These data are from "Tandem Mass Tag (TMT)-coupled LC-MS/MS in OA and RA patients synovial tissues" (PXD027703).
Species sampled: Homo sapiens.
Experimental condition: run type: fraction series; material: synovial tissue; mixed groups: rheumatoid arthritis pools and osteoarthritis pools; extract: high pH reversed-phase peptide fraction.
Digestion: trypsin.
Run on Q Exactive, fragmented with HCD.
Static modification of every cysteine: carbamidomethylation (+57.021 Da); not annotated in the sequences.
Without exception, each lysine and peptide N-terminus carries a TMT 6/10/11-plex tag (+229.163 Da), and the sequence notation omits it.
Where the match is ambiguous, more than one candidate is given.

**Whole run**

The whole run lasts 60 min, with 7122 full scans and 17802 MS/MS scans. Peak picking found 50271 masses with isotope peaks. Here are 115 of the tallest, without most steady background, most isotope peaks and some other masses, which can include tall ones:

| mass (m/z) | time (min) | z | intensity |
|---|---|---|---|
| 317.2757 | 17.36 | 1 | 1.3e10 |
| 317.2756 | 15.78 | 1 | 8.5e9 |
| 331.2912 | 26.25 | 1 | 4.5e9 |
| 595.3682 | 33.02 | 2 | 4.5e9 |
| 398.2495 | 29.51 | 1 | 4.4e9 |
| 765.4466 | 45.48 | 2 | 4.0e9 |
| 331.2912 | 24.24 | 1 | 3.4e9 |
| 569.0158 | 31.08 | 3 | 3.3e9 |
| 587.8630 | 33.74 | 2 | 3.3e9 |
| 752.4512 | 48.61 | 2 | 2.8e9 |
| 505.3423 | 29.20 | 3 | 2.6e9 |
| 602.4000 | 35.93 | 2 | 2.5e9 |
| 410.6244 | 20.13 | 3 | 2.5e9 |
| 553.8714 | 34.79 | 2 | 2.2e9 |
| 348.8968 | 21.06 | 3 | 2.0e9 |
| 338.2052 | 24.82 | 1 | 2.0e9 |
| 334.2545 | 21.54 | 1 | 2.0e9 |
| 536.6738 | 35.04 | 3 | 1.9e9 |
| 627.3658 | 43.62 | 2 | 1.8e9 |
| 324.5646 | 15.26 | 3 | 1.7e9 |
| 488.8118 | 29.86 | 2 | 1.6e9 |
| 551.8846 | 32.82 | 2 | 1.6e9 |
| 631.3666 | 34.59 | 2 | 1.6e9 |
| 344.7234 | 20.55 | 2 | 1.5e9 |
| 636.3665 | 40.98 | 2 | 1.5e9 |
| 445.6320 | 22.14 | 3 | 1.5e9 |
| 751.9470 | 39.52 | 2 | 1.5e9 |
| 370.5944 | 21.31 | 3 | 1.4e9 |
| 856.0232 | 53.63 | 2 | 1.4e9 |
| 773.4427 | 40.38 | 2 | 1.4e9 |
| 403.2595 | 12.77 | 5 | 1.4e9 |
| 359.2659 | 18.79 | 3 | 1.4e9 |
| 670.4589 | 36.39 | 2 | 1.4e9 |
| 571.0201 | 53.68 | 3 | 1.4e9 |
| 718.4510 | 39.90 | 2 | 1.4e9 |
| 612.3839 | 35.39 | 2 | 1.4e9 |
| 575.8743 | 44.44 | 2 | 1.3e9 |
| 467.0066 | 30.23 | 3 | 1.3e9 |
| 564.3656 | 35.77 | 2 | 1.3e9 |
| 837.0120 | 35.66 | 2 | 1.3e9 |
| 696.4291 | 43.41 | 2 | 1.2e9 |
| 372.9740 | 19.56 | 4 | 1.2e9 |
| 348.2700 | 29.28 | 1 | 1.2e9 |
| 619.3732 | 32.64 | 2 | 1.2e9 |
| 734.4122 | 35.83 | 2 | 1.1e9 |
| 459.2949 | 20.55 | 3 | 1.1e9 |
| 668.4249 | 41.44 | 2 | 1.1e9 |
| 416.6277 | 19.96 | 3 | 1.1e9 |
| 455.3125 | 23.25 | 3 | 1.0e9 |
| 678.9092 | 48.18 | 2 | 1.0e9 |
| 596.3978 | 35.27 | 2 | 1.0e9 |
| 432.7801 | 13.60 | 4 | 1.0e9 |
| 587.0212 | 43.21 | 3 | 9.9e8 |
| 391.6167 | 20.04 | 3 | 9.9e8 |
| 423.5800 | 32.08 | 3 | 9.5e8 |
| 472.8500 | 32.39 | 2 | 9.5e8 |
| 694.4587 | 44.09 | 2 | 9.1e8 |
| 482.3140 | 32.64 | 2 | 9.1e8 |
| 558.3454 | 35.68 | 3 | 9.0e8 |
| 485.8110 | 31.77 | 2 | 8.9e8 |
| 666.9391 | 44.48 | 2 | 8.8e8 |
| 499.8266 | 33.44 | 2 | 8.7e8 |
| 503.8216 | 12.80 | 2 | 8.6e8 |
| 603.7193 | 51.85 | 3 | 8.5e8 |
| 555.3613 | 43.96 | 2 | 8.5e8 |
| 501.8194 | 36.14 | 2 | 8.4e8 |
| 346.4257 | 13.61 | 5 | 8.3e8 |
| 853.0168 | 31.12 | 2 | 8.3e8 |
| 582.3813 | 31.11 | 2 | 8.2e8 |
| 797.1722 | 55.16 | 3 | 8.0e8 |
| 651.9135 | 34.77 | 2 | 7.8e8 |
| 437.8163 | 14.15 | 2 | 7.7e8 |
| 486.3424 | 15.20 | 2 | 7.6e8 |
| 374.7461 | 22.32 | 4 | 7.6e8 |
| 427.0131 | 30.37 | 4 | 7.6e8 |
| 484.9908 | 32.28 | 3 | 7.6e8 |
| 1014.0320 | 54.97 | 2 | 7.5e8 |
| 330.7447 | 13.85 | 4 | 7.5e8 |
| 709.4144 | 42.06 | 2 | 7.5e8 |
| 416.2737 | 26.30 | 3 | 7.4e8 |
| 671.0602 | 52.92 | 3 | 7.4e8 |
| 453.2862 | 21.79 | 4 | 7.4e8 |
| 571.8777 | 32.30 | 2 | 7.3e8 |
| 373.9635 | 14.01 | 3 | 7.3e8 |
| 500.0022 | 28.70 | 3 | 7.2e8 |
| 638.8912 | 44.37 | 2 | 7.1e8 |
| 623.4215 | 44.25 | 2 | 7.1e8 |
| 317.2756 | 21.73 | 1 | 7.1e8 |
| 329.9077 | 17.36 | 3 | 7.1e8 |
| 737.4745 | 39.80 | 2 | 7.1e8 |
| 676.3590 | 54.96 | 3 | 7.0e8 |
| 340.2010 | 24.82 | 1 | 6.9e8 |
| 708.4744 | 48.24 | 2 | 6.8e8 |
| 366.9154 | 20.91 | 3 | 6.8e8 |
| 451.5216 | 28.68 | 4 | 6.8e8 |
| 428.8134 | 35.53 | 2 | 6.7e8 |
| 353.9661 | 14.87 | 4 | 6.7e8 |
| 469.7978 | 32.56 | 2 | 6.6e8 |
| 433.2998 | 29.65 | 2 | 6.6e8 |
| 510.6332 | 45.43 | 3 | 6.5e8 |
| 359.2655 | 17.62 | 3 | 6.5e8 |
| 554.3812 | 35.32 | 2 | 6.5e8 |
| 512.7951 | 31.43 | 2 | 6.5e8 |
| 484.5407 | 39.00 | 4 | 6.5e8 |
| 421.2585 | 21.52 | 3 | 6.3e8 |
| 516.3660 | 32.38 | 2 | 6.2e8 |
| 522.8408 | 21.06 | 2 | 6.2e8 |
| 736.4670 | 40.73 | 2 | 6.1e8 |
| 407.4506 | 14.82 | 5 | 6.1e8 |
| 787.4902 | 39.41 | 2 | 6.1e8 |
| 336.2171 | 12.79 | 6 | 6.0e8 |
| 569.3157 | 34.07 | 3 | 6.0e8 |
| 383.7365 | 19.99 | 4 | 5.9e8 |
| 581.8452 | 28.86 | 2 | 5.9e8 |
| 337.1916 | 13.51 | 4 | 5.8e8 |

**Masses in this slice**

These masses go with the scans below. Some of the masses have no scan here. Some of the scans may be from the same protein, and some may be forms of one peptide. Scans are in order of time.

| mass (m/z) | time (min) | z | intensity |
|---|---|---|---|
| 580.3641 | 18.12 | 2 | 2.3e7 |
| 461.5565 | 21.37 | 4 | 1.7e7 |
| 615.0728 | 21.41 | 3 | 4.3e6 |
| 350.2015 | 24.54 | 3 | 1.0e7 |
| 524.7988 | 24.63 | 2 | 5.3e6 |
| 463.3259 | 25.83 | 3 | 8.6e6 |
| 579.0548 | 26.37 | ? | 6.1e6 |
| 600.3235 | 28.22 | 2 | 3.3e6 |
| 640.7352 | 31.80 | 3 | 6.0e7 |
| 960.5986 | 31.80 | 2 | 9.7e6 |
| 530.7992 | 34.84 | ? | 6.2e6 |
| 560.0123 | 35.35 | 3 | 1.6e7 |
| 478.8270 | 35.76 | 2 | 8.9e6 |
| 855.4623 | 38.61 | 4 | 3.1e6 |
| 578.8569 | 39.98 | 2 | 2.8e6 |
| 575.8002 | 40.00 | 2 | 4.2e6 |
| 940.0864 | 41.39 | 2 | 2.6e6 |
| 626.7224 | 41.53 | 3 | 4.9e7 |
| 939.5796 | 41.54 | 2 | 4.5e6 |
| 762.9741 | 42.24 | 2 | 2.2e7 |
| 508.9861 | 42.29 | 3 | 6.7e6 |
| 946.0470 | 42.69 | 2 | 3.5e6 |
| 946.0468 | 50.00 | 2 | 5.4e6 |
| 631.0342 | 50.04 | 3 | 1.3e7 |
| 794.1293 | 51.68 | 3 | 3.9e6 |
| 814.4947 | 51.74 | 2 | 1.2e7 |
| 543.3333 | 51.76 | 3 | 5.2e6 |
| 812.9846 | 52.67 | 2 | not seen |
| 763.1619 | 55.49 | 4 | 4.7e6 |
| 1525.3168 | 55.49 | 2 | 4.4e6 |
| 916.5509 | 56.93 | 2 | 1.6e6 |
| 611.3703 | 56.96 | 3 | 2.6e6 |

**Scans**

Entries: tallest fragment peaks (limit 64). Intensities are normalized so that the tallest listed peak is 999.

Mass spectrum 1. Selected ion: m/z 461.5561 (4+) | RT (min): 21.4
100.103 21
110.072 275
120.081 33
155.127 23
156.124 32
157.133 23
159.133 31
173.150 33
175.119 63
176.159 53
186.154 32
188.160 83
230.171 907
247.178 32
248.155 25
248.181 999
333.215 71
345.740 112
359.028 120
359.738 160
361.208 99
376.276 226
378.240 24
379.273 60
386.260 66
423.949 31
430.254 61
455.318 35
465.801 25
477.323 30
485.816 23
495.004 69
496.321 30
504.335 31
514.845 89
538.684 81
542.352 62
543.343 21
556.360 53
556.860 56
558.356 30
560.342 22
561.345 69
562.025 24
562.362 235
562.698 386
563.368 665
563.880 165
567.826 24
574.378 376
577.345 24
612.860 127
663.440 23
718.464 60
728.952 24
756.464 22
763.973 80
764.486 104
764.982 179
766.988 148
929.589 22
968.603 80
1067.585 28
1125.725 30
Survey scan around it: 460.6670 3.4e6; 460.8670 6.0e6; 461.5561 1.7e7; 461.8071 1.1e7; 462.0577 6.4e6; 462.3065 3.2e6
Ion assignments: {"y1+ +K": 376.276, "y2+ +T": 477.323, "y3+ +P": 574.378, "y5++ +PK": 514.845, "y6+ +P": 1125.725, "y6++": 563.368, "y7+++ +K": 495.004, "b1+ +M": 361.208, "b2+ +K": 718.464, "b2++": 359.738, "b5+++ +PPK": 423.949, "y3-H2O+": 556.360, "a1+": 333.215, "tag ion": 230.171}
Peptide call: MKPPKPTK
Confidence in the match: 0.99

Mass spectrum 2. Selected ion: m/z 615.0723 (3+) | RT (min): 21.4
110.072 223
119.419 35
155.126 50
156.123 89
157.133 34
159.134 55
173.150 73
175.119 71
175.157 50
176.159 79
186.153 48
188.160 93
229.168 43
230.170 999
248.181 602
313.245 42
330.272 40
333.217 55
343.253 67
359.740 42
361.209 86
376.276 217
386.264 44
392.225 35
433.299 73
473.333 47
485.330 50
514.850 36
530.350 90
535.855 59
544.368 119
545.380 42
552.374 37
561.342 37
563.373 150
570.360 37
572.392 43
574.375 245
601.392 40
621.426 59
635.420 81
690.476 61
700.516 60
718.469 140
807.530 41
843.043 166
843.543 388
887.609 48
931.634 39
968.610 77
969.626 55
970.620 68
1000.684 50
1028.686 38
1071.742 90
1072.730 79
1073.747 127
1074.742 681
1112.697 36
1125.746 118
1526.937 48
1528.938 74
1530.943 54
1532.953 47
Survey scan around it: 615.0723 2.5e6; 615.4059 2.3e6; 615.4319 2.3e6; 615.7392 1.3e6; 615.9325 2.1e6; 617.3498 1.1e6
The same neutral mass as scan 1, in a different charge state and at about the same time. Shared peaks include that scan's b1+, b2+, b2++, y1+, y3+, y5++, y6+ and y6++.
Ion assignments: {"y1+ +K": 376.276, "y3+ +PT": 574.375, "y4+ +K": 931.634, "y5+ +P": 1028.686, "y5++": 514.850, "y6+ +P": 1125.746, "y6++": 563.373, "b1+ +M": 361.209, "b2+ +K": 718.469, "b2++": 359.740, "b5++ +PPK": 635.420, "a1+": 333.217, "a2+": 690.476, "tag ion": 230.170}
Peptide call: MKPPKPTK
Confidence in the match: 0.99

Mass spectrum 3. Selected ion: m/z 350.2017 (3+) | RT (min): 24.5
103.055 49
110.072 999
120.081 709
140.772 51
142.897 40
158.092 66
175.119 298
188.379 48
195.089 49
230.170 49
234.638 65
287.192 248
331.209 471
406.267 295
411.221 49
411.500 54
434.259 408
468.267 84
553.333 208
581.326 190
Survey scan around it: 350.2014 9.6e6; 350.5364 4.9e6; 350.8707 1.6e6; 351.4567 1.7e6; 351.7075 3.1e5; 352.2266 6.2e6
Ion assignments: {"y1+ +R": 175.119, "y3+ +GV": 331.209, "y4+ +H": 468.267, "y4++": 234.638, "b1+ +G": 287.192, "b2+ +F": 434.259, "b3+ +F": 581.326, "y1-NH3+": 158.092, "a2+": 406.267, "a3+": 553.333, "int. HG": 195.089, "imm(H)": 110.072, "imm(F)": 120.081, "tag ion": 230.170}
Peptide call: GFFHGVR
Confidence in the match: 0.98

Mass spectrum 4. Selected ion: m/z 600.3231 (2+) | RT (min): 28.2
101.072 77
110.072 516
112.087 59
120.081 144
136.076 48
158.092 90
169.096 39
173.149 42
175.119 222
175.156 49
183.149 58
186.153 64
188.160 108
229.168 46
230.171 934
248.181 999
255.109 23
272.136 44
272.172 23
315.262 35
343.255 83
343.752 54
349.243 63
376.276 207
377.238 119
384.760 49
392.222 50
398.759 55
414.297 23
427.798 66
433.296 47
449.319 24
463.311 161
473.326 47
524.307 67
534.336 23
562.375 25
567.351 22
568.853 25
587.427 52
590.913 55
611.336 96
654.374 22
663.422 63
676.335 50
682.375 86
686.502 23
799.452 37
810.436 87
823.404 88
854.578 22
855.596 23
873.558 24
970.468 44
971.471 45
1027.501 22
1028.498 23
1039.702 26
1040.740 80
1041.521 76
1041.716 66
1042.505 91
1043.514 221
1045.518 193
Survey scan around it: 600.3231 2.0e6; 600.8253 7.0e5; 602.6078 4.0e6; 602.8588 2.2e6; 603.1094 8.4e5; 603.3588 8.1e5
Ion assignments: {"y1+ +R": 175.119, "y6+": 676.335, "y7+ +F": 823.404, "b1+ +F": 377.238, "b2+ +F": 524.307, "b3+ +S": 611.336, "b4+ +A": 682.375, "b5+ +Q": 810.436, "y1-NH3+": 158.092, "y2-NH3+": 272.136, "a1+": 349.243, "imm(Q)": 101.072, "imm(R-NH3)": 112.087, "imm(F)": 120.081, "tag ion": 230.171}
Peptide call: FFSAQTNR
Confidence in the match: 0.99

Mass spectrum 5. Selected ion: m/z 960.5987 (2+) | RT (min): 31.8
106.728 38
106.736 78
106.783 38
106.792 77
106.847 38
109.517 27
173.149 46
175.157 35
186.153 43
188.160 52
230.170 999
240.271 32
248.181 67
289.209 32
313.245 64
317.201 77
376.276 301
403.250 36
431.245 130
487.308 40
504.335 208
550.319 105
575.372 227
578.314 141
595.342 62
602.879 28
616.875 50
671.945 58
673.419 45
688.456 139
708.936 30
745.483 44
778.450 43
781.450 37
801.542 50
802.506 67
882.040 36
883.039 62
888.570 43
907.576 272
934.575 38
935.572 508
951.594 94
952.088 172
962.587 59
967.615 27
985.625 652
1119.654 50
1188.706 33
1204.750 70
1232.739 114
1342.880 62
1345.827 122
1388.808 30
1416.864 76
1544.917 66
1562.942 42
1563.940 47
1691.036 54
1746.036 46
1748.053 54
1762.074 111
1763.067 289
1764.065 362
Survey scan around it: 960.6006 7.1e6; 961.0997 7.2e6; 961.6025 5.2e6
Ion assignments: {"y1+ +K": 376.276, "y2+ +Q": 504.335, "y3+ +A": 575.372, "y4+ +L": 688.456, "y5+ +L": 801.542, "y6+ +S": 888.570, "y7+ +P": 985.625, "y8+ +K": 1342.880, "y8++": 671.945, "y9++ +F": 745.483, "y10++ +N": 802.506, "b1+ +S": 317.201, "b2+ +N": 431.245, "b3+ +F": 578.314, "b4+ +K": 935.572, "b6+ +PS": 1119.654, "b7+ +L": 1232.739, "b7++": 616.875, "b8+ +L": 1345.827, "b8++": 673.419, "b9+ +A": 1416.864, "b9++": 708.936, "b10+ +Q": 1544.917, "y2-NH3+": 487.308, "y7-H2O+": 967.615, "a1+": 289.209, "a2+": 403.250, "a3+": 550.319, "a4+": 907.576, "a7+": 1204.750, "precursor-H2O++": 951.594, "precursor-NH3++": 952.088, "tag ion": 230.170}
Peptide call: SNFKPSLLAQK
Confidence in the match: 0.99

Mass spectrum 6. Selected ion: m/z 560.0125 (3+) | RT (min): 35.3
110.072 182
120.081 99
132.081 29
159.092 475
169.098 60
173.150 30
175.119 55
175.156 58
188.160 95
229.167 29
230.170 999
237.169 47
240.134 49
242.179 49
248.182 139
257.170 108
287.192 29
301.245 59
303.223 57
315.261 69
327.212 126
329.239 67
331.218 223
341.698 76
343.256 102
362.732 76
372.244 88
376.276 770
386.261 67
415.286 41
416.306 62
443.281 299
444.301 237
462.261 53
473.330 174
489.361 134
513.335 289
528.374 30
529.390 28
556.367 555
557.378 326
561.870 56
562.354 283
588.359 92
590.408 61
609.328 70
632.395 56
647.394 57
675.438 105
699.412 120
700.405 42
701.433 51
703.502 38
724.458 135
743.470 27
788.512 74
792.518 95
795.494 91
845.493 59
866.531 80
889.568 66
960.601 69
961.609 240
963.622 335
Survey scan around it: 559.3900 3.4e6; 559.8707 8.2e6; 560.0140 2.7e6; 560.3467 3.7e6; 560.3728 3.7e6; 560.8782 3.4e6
Ion assignments: {"y1+ +K": 376.276, "y2+ +H": 513.335, "y2++": 257.170, "y3+ +W": 699.412, "b2+ +AA": 372.244, "b3+ +A": 443.281, "b4+ +L": 556.367, "b6+ +PA": 724.458, "b7+ +A": 795.494, "b8+ +A": 866.531, "y3-NH3++": 341.698, "b9-H2O+": 961.609, "a3+": 415.286, "a4+": 528.374, "int. PA": 169.098, "int. PAA": 240.134, "imm(H)": 110.072, "imm(W)": 159.092, "tag ion": 230.170}
Peptide call: AAALPAAALWHK
Confidence in the match: 0.99

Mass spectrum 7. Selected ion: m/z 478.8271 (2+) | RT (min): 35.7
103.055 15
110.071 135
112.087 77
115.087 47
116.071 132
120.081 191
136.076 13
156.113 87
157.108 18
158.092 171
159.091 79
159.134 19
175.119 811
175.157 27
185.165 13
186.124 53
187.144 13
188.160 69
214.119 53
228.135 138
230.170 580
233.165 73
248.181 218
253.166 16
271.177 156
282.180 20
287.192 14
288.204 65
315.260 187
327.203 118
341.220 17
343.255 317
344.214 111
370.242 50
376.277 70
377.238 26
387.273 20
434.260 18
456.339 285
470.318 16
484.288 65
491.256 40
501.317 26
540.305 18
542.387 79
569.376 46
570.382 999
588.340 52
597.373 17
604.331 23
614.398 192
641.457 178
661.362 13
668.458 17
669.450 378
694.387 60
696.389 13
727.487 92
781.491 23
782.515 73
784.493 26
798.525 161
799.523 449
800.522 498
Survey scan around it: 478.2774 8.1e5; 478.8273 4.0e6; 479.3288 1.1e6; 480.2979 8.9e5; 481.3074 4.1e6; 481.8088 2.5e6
Ion assignments: {"y1+ +R": 175.119, "y2+ +L": 288.204, "y3+ +V": 387.273, "y5+ +GG": 501.317, "y6+ +L": 614.398, "b1+ +L": 343.255, "b2+ +L": 456.339, "b4+ +GG": 570.382, "b5+ +V": 669.450, "y1-H2O+": 157.108, "y1-NH3+": 158.092, "y2-NH3+": 271.177, "y3-NH3+": 370.242, "y5-NH3+": 484.288, "y6-NH3+": 597.373, "a1+": 315.260, "a4+": 542.387, "a5+": 641.457, "precursor-NH3++": 470.318, "int. GGV": 214.119, "int. LGG": 228.135, "int. LGGV": 327.203, "imm(R-NH3)": 112.087, "tag ion": 230.170}
Peptide call: LLGGVLR
Confidence in the match: 0.95

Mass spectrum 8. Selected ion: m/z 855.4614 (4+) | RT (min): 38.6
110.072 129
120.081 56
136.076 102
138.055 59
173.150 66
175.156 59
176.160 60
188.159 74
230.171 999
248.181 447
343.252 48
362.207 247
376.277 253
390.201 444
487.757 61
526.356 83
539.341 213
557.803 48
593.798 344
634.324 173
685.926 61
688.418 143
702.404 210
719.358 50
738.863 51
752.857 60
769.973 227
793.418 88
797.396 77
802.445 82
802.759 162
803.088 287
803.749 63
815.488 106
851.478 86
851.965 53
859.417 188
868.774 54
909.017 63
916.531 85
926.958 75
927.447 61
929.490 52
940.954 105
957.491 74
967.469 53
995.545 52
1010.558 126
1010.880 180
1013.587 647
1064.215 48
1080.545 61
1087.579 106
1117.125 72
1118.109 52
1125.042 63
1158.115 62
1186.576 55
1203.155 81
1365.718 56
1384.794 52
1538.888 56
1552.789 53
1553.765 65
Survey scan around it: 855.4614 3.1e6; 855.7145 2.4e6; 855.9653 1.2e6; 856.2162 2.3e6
Ion assignments: {"y1+ +K": 376.277, "y2+ +Y": 539.341, "y3+ +Y": 702.404, "y4+ +L": 815.488, "y5+ +T": 916.531, "y6+ +P": 1013.587, "y7++ +K": 685.926, "y9++ +PA": 769.973, "y15++": 1117.125, "y22+++": 1010.558, "b1+ +C": 390.201, "b3+ +PF": 634.324, "b6++ +PSR": 487.757, "b8++ +PD": 593.798, "b11++ +NGF": 752.857, "b13++ +VN": 859.417, "b14++ +Y": 940.954, "b17+++ +PAK": 802.759, "b6-NH3+": 957.491, "a1+": 362.207, "int. PAK": 526.356, "imm(F)": 120.081, "imm(Y)": 136.076, "tag ion": 230.171, "b17+++ isotope": 803.088}
Peptide call: CPFPSRPDNGFVNYPAKPTLYYK
Confidence in the match: 0.99

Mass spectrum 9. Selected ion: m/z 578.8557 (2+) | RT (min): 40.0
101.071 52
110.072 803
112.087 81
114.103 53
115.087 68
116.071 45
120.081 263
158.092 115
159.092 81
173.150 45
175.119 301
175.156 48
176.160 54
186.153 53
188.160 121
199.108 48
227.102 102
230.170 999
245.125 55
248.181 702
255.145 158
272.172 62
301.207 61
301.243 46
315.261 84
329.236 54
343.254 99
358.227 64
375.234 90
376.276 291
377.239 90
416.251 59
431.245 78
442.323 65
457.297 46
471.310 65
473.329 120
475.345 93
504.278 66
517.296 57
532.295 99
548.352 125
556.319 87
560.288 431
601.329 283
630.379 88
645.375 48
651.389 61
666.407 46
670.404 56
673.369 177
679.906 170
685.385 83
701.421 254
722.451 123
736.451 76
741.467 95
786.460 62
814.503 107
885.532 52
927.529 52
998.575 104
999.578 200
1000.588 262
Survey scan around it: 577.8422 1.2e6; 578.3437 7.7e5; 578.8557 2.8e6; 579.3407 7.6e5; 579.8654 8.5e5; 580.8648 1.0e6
Ion assignments: {"y1+ +R": 175.119, "y2+ +P": 272.172, "y7+": 741.467, "b1+ +W": 416.251, "b2+ +T": 517.296, "b3+ +L": 630.379, "b4+ +A": 701.421, "b5+ +L": 814.503, "b6+ +A": 885.532, "y1-NH3+": 158.092, "y2-NH3+": 255.145, "imm(R-NH3)": 112.087, "imm(W)": 159.092, "tag ion": 230.170}
Peptide call: WTLALAPR
Confidence in the match: 0.99

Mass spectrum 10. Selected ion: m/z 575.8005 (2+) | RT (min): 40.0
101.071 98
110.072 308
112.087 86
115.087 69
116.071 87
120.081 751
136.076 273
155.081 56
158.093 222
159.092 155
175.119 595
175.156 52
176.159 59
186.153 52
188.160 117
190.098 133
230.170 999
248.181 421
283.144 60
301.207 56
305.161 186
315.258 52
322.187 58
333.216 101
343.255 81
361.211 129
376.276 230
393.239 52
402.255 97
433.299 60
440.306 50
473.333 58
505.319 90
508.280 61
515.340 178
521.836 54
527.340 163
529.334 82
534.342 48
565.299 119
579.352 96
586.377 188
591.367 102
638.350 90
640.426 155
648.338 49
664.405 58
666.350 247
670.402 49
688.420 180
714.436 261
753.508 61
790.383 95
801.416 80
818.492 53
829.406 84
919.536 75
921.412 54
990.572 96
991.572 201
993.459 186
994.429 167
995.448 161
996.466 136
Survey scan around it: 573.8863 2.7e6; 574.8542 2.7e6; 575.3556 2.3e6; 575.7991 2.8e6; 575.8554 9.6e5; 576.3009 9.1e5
Ion assignments: {"y1+ +R": 175.119, "y2+ +F": 322.187, "y6+": 790.383, "b1+ +M": 361.211, "b2+ +F": 508.280, "b3+ +G": 565.299, "b4+ +T": 666.350, "b5+ +Y": 829.406, "y1-NH3+": 158.093, "y2-NH3+": 305.161, "b4-H2O+": 648.338, "a1+": 333.216, "a4+": 638.350, "a5+": 801.416, "imm(R-NH3)": 112.087, "imm(F)": 120.081, "imm(Y)": 136.076, "tag ion": 230.170}
Peptide call: MFGTYFR
Confidence in the match: 0.99
Probable co-eluting peptide: TALAQIFR/2 at m/z 574.85, with b2+ 402.255, b3+ 515.340, b4+ 586.377, b5+ 714.436, y7+ 818.492

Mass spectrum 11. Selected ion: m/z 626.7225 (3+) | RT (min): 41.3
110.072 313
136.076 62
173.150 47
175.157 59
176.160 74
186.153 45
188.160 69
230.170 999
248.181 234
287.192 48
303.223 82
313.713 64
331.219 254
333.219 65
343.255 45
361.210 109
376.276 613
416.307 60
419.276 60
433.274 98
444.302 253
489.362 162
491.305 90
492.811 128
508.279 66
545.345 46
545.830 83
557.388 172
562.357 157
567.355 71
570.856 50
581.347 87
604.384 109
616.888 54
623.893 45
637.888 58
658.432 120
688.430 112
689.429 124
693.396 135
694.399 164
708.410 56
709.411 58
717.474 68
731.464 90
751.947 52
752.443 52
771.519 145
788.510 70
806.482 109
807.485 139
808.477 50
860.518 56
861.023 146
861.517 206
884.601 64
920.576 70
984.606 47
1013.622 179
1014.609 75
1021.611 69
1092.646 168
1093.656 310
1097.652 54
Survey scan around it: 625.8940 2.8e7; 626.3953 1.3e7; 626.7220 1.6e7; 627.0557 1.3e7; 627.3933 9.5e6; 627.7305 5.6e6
Ion assignments: {"y1+ +K": 376.276, "y2+ +D": 491.305, "y3+ +L": 604.384, "y4+ +L": 717.474, "y5+ +A": 788.510, "y7+ +PQ": 1013.622, "b1+ +M": 361.210, "b2+ +F": 508.279, "b3++ +K": 433.274, "b5++ +PQ": 545.830, "b6++ +A": 581.347, "b7++ +L": 637.888, "b9++ +LD": 751.947, "a1+": 333.219, "tag ion": 230.170, "b9++ isotope": 752.443}
Peptide call: MFKPQALLDK
Confidence in the match: 0.99

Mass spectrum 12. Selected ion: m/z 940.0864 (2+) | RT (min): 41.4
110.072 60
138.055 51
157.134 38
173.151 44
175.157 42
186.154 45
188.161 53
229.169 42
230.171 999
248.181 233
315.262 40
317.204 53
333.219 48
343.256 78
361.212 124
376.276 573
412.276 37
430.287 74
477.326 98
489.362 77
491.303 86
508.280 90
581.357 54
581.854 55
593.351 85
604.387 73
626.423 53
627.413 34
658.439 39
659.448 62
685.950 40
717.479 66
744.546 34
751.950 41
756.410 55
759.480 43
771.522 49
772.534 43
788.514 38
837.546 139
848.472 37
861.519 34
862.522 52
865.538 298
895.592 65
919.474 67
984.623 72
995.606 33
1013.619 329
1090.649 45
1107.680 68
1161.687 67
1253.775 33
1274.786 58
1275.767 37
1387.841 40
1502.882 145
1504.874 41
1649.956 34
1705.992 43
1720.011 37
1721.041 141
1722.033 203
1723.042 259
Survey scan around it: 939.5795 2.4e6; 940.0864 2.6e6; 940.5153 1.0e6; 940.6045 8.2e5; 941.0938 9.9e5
Ion assignments: {"y1+ +K": 376.276, "y2+ +D": 491.303, "y3+ +L": 604.387, "y4+ +L": 717.479, "y5+ +A": 788.514, "y7+ +PQ": 1013.619, "y8++ +K": 685.950, "y9++ +F": 759.480, "b1+ +M": 361.212, "b2+ +F": 508.280, "b3+ +K": 865.538, "b5+ +PQ": 1090.649, "b6+ +A": 1161.687, "b7+ +L": 1274.786, "b8+ +L": 1387.841, "b9+ +D": 1502.882, "b9++": 751.950, "y7-H2O+": 995.606, "a1+": 333.219, "a3+": 837.546, "tag ion": 230.171}
Peptide call: MFKPQALLDK selected as M+1
Confidence in the match: 0.90

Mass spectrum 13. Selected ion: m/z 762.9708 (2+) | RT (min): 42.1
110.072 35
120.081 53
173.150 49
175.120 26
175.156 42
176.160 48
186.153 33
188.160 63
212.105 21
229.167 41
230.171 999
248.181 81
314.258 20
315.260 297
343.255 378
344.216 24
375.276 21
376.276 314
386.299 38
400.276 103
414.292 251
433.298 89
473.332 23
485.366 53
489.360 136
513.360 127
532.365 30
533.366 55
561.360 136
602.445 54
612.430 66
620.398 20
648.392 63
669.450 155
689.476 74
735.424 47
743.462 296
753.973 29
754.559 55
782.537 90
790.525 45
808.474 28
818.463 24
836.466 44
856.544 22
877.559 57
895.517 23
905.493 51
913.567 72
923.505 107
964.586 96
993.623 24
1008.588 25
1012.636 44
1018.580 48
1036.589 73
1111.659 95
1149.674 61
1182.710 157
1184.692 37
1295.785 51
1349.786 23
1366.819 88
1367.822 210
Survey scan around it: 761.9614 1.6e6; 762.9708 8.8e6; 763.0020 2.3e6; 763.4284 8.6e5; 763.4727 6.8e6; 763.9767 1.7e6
Ion assignments: {"y1+ +K": 376.276, "y2+ +L": 489.360, "y3+ +L": 602.445, "y4+ +S": 689.476, "y5+ +T": 790.525, "y6+ +S": 877.559, "y7+ +S": 964.586, "y8+ +F": 1111.659, "b1+ +I": 343.255, "b2+ +A": 414.292, "b3+ +F": 561.360, "b4+ +S": 648.392, "b5+ +S": 735.424, "b6+ +T": 836.466, "b7+ +S": 923.505, "b8+ +L": 1036.589, "b9+ +L": 1149.674, "b6-H2O+": 818.463, "b7-H2O+": 905.493, "b8-H2O+": 1018.580, "a1+": 315.260, "a2+": 386.299, "a3+": 533.366, "a4+": 620.398, "a6+": 808.474, "a8+": 1008.588, "precursor-H2O++": 753.973, "imm(F)": 120.081, "tag ion": 230.171}
Peptide call: IAFSSTSLLK
Confidence in the match: 0.90
Probable co-eluting peptide: IGIVGLPNVGK/2 at m/z 763.00, with b2+ 400.276, y2+ 433.298, b3+ 513.360, y3+ 532.365, b4+ 612.430, b5+ 669.450, y5+ 743.462, b6+ 782.537, y6+ 856.544, y7+ 913.567, y8+ 1012.636

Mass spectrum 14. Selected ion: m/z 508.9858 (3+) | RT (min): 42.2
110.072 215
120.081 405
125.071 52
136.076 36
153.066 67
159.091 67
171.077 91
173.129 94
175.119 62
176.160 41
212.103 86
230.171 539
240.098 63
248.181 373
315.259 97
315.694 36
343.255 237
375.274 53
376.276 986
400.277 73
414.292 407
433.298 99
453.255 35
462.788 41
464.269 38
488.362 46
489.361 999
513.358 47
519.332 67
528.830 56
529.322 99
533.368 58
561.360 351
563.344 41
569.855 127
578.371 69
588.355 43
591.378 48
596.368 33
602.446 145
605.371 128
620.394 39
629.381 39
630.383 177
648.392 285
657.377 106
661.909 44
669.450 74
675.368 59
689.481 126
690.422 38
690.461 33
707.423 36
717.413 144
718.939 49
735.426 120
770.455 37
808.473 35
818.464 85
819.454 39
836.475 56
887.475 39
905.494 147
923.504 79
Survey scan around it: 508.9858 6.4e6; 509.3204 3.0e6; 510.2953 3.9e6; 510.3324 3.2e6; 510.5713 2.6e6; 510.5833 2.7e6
The same neutral mass as scan 13, in a different charge state and at about the same time. Shared peaks include that scan's b4+, b5+, b6+, b7+, y1+, y2+, y3+ and y4+.
Ion assignments: {"y1+ +K": 376.276, "y2+ +L": 489.361, "y3+ +L": 602.446, "y4+ +S": 689.481, "b1+ +I": 343.255, "b2+ +A": 414.292, "b3+ +F": 561.360, "b4+ +S": 648.392, "b5+ +S": 735.426, "b6+ +T": 836.475, "b7+ +S": 923.504, "b4-H2O+": 630.383, "b5-H2O+": 717.413, "b6-H2O+": 818.464, "b7-H2O+": 905.494, "a1+": 315.259, "a3+": 533.368, "a4+": 620.394, "a6+": 808.473, "imm(F)": 120.081, "tag ion": 230.171}
Peptide call: IAFSSTSLLK
Confidence in the match: 0.99

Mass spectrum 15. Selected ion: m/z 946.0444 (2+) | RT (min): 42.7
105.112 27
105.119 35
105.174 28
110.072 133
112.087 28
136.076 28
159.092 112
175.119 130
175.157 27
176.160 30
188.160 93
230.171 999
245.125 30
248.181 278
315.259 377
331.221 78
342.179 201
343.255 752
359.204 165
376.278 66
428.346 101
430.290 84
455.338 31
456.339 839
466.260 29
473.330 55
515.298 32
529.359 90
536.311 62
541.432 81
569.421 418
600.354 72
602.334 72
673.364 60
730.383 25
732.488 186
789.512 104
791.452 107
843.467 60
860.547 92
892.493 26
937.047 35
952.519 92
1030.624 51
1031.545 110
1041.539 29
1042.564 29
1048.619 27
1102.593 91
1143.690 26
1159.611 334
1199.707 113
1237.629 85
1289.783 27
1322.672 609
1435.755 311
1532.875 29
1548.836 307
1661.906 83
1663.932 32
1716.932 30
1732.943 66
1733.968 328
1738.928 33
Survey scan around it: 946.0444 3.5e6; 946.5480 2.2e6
Ion assignments: {"y1+ +R": 175.119, "y3+ +PS": 359.204, "y5+ +GV": 515.298, "y6+ +S": 602.334, "y7+ +Q": 730.383, "y8+ +L": 843.467, "y12+": 1159.611, "y13+ +Y": 1322.672, "y14+ +I": 1435.755, "y15+ +L": 1548.836, "b1+ +L": 343.255, "b2+ +L": 456.339, "b3+ +I": 569.421, "b4+ +Y": 732.488, "b8+": 1048.619, "b10+ +LQ": 1289.783, "b13+ +SGV": 1532.875, "y2-NH3+": 245.125, "y3-NH3+": 342.179, "b8-H2O+": 1030.624, "b9-H2O+": 1143.690, "a1+": 315.259, "a2+": 428.346, "a3+": 541.432, "precursor-H2O++": 937.047, "imm(R-NH3)": 112.087, "imm(Y)": 136.076, "tag ion": 230.171}
Peptide call: LLIYAASSLQSGVPSR
Confidence in the match: 0.99

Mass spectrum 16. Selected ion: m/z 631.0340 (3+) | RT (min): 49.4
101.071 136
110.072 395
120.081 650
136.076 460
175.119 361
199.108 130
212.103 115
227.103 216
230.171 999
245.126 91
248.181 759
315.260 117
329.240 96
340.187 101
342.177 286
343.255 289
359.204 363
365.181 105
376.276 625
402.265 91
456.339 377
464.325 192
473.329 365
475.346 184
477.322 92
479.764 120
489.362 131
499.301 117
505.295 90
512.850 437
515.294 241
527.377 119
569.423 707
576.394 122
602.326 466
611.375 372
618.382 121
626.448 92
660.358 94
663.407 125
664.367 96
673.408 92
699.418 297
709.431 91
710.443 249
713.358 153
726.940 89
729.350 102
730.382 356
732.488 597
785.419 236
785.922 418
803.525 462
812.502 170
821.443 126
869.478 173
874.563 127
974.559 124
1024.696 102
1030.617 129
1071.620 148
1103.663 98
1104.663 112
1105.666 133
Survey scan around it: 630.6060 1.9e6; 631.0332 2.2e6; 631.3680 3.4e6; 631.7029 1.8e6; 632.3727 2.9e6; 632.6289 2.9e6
The same neutral mass as scan 15, in a different charge state, but 7 min later. Recurring here: that scan's b2+, b3+, b4+, y1+, y3+, y5+, y6+ and y7+.
Ion assignments: {"y1+ +R": 175.119, "y3+ +PS": 359.204, "y5+ +GV": 515.294, "y6+ +S": 602.326, "y7+ +Q": 730.382, "b1+ +L": 343.255, "b2+ +L": 456.339, "b3+ +I": 569.423, "b4+ +Y": 732.488, "b5+ +A": 803.525, "b6+ +A": 874.563, "y2-NH3+": 245.126, "y3-NH3+": 342.177, "y7-NH3+": 713.358, "b8-H2O+": 1030.617, "a1+": 315.260, "imm(Q)": 101.071, "imm(Y)": 136.076, "tag ion": 230.171}
Peptide call: LLIYAASSLQSGVPSR
Confidence in the match: 0.99

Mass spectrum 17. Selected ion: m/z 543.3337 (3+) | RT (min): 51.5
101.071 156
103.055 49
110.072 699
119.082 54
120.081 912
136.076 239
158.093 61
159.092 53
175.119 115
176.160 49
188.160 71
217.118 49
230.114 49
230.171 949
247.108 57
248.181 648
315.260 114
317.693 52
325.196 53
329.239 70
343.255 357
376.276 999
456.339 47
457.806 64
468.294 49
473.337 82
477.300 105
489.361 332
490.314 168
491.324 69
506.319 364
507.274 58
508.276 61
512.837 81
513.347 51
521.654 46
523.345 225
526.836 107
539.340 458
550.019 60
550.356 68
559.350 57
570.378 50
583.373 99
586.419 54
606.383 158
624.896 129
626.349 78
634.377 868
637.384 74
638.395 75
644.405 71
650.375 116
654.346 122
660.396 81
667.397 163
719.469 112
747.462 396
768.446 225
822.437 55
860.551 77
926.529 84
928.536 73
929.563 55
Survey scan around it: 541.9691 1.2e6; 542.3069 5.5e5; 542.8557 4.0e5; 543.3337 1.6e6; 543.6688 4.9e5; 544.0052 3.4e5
Ion assignments: {"y1+ +K": 376.276, "y2+ +Y": 539.340, "y3+ +Q": 667.397, "y4+ +T": 768.446, "b1+ +L": 343.255, "b2+ +Y": 506.319, "b3+ +Q": 634.377, "b4+ +L": 747.462, "b5+ +L": 860.551, "y3-NH3+": 650.375, "a1+": 315.260, "a3+": 606.383, "a4+": 719.469, "imm(Q)": 101.071, "imm(Y)": 136.076, "tag ion": 230.171}
Peptide call: LYQLLTQYK
Confidence in the match: 0.99

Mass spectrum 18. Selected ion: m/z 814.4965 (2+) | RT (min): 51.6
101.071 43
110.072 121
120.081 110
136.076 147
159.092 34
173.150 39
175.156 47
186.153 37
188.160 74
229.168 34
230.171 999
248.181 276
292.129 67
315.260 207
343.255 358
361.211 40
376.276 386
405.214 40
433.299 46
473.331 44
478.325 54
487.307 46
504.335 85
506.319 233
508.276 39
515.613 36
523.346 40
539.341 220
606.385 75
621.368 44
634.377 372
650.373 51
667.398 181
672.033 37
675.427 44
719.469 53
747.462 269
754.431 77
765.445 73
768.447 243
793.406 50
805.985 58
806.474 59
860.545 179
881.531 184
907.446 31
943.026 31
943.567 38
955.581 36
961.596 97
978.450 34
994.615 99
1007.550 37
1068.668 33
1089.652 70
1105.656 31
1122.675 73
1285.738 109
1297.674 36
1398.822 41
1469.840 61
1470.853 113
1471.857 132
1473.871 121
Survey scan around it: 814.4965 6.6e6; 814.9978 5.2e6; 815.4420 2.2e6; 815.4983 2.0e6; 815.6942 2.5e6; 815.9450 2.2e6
Same neutral mass as scan 17, at another charge and at about the same time. The peaks in common include scan 17's b2+, b3+, b4+, b5+, y1+, y2+, y3+ and y4+.
Ion assignments: {"y1+ +K": 376.276, "y2+ +Y": 539.341, "y3+ +Q": 667.398, "y4+ +T": 768.447, "y5+ +L": 881.531, "y6+ +L": 994.615, "y7+ +Q": 1122.675, "y8+ +Y": 1285.738, "b1+ +L": 343.255, "b2+ +Y": 506.319, "b3+ +Q": 634.377, "b4+ +L": 747.462, "b5+ +L": 860.545, "b6+ +T": 961.596, "b7+ +Q": 1089.652, "y3-NH3+": 650.373, "y7-NH3+": 1105.656, "a1+": 315.260, "a2+": 478.325, "a3+": 606.385, "a4+": 719.469, "precursor-NH3++": 805.985, "int. YQ": 292.129, "int. YQL": 405.214, "imm(Q)": 101.071, "imm(Y)": 136.076, "tag ion": 230.171}
Peptide call: LYQLLTQYK
Confidence in the match: 0.99

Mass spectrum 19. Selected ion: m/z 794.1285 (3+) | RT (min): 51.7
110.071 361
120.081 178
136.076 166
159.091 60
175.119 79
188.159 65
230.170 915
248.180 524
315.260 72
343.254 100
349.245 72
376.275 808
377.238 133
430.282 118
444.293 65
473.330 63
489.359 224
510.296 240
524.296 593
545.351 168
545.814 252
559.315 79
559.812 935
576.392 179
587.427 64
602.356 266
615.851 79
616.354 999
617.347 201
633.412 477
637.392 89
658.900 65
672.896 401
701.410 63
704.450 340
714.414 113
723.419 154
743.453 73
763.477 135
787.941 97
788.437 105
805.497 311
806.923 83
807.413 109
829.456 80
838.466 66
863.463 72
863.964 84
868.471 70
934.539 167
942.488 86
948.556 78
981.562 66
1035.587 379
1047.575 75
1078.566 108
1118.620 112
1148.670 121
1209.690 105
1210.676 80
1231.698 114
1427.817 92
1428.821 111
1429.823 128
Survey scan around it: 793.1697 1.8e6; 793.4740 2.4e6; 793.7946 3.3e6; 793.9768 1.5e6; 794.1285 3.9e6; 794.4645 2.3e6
Ion assignments: {"y1+ +K": 376.275, "y2+ +L": 489.359, "y3+ +S": 576.392, "y4+ +G": 633.412, "y5+ +A": 704.450, "y6+ +T": 805.497, "y7+ +E": 934.539, "y8+ +T": 1035.587, "y9+ +I": 1148.670, "b1+ +K": 587.427, "b4+ +NWC": 1047.575, "b4++": 524.296, "b5+ +A": 1118.620, "b5++": 559.812, "b6+ +L": 1231.698, "b6++": 616.354, "b7++ +I": 672.896, "b8++ +T": 723.419, "b9++ +E": 787.941, "b10++ +T": 838.466, "b8-H2O+": 1427.817, "b8-H2O++": 714.414, "b10-H2O++": 829.456, "imm(W)": 159.091, "tag ion": 230.170, "b9++ isotope": 788.437, "b8-H2O+ isotope": 1428.821, "b8-H2O+ 2nd isotope": 1429.823}
Peptide call: KNWCALITETAGSLK selected as M+1
Confidence in the match: 0.99

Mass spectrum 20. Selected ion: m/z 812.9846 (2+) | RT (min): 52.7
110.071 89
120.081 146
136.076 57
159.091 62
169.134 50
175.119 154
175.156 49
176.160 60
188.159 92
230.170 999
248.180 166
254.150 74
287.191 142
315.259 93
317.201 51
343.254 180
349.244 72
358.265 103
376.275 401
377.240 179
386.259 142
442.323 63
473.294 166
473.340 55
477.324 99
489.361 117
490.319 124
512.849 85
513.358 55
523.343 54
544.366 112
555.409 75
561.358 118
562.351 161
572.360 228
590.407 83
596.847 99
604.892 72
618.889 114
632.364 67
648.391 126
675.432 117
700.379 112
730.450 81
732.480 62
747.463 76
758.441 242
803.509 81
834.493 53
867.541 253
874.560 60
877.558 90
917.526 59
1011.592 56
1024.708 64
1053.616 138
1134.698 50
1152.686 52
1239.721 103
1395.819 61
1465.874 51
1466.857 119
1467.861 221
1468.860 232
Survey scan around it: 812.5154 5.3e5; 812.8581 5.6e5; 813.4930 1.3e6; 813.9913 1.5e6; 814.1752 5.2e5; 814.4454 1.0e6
Ion assignments: {"y1+ +R": 175.119, "y9+": 867.541, "y10+ +W": 1053.616, "y11+ +V": 1152.686, "y12+ +S": 1239.721, "b1+ +G": 287.191, "b2+ +V": 386.259, "b3+ +S": 473.294, "b4+ +V": 572.360, "b5+ +W": 758.441, "b8+ +PVG": 1011.592, "y8-NH3++": 377.240, "a2+": 358.265, "a4+": 544.366, "int. PVG": 254.150, "imm(W)": 159.091, "tag ion": 230.170}
Peptide call: GVSVWPVGLVGGLR
Confidence in the match: 0.90

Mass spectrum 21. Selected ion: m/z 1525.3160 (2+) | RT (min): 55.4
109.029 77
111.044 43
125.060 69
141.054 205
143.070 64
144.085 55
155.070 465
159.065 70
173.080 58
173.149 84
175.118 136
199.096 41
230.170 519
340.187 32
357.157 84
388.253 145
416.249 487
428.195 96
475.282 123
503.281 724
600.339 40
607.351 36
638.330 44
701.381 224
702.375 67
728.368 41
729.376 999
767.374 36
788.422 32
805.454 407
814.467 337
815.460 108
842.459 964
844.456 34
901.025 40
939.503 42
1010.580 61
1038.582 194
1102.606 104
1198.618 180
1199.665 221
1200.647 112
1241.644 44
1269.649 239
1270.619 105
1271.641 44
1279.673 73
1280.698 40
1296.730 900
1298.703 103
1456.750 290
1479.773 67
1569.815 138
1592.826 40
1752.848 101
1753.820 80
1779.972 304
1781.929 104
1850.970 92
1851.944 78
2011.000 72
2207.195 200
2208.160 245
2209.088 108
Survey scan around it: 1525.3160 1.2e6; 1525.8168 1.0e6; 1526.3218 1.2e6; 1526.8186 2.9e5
Ion assignments: {"y1+ +R": 175.118, "y5+": 607.351, "y7+ +PT": 805.454, "y10+ +PSI": 1102.606, "y11+ +P": 1199.665, "y12+ +P": 1296.730, "y13+ +C": 1456.750, "y14+ +I": 1569.815, "y16+ +PI": 1779.972, "y20+": 2207.195, "b1+ +W": 416.249, "b2+ +S": 503.281, "b3+ +P": 600.339, "b4+ +E": 729.376, "b5+ +L": 842.459, "b6+ +P": 939.503, "b7+ +V": 1038.582, "b8+ +C": 1198.618, "b9+ +A": 1269.649, "b11+ +PI": 1479.773, "y7-NH3+": 788.422, "a1+": 388.253, "a2+": 475.282, "a4+": 701.381, "a5+": 814.467, "a7+": 1010.580, "a9+": 1241.644, "int. PEL": 340.187, "int. PVC": 357.157, "int. PVCA": 428.195, "int. PVCAPI": 638.330, "tag ion": 230.170}
Peptide call: WSPELPVCAPIICPPPSIPTFATLR selected as M+1
Confidence in the match: 0.99

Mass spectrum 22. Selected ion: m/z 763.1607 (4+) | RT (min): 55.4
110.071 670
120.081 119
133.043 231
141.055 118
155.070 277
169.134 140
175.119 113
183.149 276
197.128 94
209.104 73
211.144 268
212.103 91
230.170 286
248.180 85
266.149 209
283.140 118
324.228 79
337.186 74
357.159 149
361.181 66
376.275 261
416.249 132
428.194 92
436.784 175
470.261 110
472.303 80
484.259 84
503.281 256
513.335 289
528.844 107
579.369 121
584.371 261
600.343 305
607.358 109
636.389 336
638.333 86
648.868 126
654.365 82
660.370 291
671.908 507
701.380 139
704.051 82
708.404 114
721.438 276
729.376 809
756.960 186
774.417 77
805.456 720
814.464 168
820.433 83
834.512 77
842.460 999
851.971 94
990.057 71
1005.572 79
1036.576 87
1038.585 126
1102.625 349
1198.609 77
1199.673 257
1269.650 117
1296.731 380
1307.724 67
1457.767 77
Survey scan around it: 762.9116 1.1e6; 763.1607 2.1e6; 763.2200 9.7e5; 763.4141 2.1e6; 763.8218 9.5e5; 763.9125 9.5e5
Ion assignments: {"y1+ +R": 175.119, "y5+": 607.358, "y6+ +T": 708.404, "y7+ +P": 805.456, "y9+ +SI": 1005.572, "y10+ +P": 1102.625, "y11+ +P": 1199.673, "y12+ +P": 1296.731, "y12++": 648.868, "b1+ +W": 416.249, "b2+ +S": 503.281, "b4+ +PE": 729.376, "b5+ +L": 842.460, "b7+ +PV": 1038.585, "b8+ +C": 1198.609, "b9+ +A": 1269.650, "a4+": 701.380, "a5+": 814.464, "int. PV-CO": 169.134, "int. LP-CO": 183.149, "int. PV": 197.128, "int. LP": 211.144, "int. PII": 324.228, "int. PVC": 357.159, "int. PVCA": 428.194, "int. PIIC": 484.259, "int. PVCAPI": 638.333, "imm(F)": 120.081, "imm(C(cam))": 133.043, "tag ion": 230.170}
Peptide call: WSPELPVCAPIICPPPSIPTFATLR selected as M+1
Confidence in the match: 0.99

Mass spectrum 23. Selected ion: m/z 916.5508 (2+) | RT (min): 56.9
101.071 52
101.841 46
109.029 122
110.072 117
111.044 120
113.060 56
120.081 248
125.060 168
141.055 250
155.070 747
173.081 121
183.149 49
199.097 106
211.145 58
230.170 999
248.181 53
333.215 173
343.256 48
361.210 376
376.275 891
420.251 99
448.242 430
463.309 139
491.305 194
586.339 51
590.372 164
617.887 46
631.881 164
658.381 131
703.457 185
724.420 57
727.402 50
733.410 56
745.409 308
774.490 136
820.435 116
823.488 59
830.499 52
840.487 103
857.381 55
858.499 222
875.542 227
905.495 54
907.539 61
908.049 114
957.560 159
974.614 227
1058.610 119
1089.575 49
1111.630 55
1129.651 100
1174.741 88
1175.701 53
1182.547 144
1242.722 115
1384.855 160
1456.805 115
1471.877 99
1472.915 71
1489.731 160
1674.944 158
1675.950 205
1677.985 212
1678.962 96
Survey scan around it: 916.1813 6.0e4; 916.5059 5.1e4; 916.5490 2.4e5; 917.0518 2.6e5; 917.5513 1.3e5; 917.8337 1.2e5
Ion assignments: {"y1+ +K": 376.275, "y2+ +D": 491.305, "y3+ +V": 590.372, "y4+ +L": 703.457, "y5+ +A": 774.490, "y6+ +T": 875.542, "y7+ +V": 974.614, "y9+ +SI": 1174.741, "y11+ +PL": 1384.855, "y12+ +S": 1471.877, "b1+ +M": 361.210, "b2+ +S": 448.242, "b4+ +PL": 658.381, "b5+ +S": 745.409, "b6+ +I": 858.499, "b7+ +V": 957.560, "b8+ +T": 1058.610, "b9+ +A": 1129.651, "b10+ +L": 1242.722, "b12+ +VD": 1456.805, "b5-H2O+": 727.402, "b6-H2O+": 840.487, "b9-H2O+": 1111.630, "a1+": 333.215, "a2+": 420.251, "a6+": 830.499, "precursor-H2O++": 907.539, "precursor-NH3++": 908.049, "int. PL-CO": 183.149, "int. PL": 211.145, "tag ion": 230.170}
Peptide call: MSPLSIVTALVDK
Confidence in the match: 0.99

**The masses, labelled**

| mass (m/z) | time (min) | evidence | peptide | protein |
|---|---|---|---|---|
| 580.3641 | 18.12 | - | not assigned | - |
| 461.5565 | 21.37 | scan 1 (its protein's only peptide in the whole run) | MKPPKPTK | CTCF (or a close relative) (rests on one peptide) |
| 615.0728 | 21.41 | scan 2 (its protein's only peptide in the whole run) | MKPPKPTK | CTCF (or a close relative) (rests on one peptide) |
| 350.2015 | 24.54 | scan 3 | GFFHGVR | SLC25A1 |
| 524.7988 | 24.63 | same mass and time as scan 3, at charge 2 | GFFHGVR | SLC25A1 |
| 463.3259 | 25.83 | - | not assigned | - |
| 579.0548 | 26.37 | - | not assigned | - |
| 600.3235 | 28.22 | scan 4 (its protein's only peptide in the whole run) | FFSAQTNR | SERPINA4 (rests on one peptide) |
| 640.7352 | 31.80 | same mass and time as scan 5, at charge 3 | SNFKPSLLAQK | AP2M1 |
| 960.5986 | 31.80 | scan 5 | SNFKPSLLAQK | AP2M1 |
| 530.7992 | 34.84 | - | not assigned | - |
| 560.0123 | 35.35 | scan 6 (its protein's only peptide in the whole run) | AAALPAAALWHK | TAP1 (rests on one peptide) |
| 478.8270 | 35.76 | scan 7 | LLGGVLR | DOCK8 (or a close relative) |
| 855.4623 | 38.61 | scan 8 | CPFPSRPDNGFVNYPAKPTLYYK | APOH |
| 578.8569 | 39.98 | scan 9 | WTLALAPR | CNNM3 |
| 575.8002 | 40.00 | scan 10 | MFGTYFR | DOCK8 (or a close relative) |
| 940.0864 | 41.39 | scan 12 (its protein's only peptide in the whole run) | MFKPQALLDK selected as M+1 | FERMT2 (rests on one peptide) |
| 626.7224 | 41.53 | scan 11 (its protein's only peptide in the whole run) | MFKPQALLDK | FERMT2 (rests on one peptide) |
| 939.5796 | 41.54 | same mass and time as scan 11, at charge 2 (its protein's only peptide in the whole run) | MFKPQALLDK | FERMT2 (rests on one peptide) |
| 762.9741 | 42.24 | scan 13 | IAFSSTSLLK | ACOT9 |
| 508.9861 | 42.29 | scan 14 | IAFSSTSLLK | ACOT9 |
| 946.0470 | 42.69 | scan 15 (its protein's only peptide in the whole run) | LLIYAASSLQSGVPSR | IGKV1-39 (or a close relative) (rests on one peptide) |
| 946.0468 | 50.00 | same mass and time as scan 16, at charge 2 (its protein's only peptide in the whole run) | LLIYAASSLQSGVPSR | IGKV1-39 (or a close relative) (rests on one peptide) |
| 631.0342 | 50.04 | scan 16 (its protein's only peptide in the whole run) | LLIYAASSLQSGVPSR | IGKV1-39 (or a close relative) (rests on one peptide) |
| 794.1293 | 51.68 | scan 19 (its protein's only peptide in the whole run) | KNWCALITETAGSLK selected as M+1 | ARHGEF1 (rests on one peptide) |
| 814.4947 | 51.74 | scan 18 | LYQLLTQYK | RMDN1 |
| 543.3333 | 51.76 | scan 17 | LYQLLTQYK | RMDN1 |
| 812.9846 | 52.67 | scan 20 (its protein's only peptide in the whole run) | GVSVWPVGLVGGLR | B3GAT3 (rests on one peptide) |
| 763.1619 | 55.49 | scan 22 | WSPELPVCAPIICPPPSIPTFATLR selected as M+1 | APOH |
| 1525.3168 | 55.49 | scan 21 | WSPELPVCAPIICPPPSIPTFATLR selected as M+1 | APOH |
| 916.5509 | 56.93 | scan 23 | MSPLSIVTALVDK | ACOT9 |
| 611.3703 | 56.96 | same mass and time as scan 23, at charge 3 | MSPLSIVTALVDK | ACOT9 |

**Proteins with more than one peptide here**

- Scans 7 and 10: 2 peptides of Dedicator of cytokinesis protein 8 (DOCK8, Q8NF50). These scans cover residues 1457-1463 and 1790-1796 of its 2099 residues. Each could also come from a close relative.
- Scans 8, 21 and 22: 2 peptides of Beta-2-glycoprotein 1 (APOH, P02749). These scans cover residues 130-154 and 205-227 of its 345 residues.
- Scans 13, 14 and 23: 2 peptides of Acyl-coenzyme A thioesterase 9, mitochondrial (ACOT9, Q9Y305). These scans cover residues 139-151 and 241-250 of its 439 residues.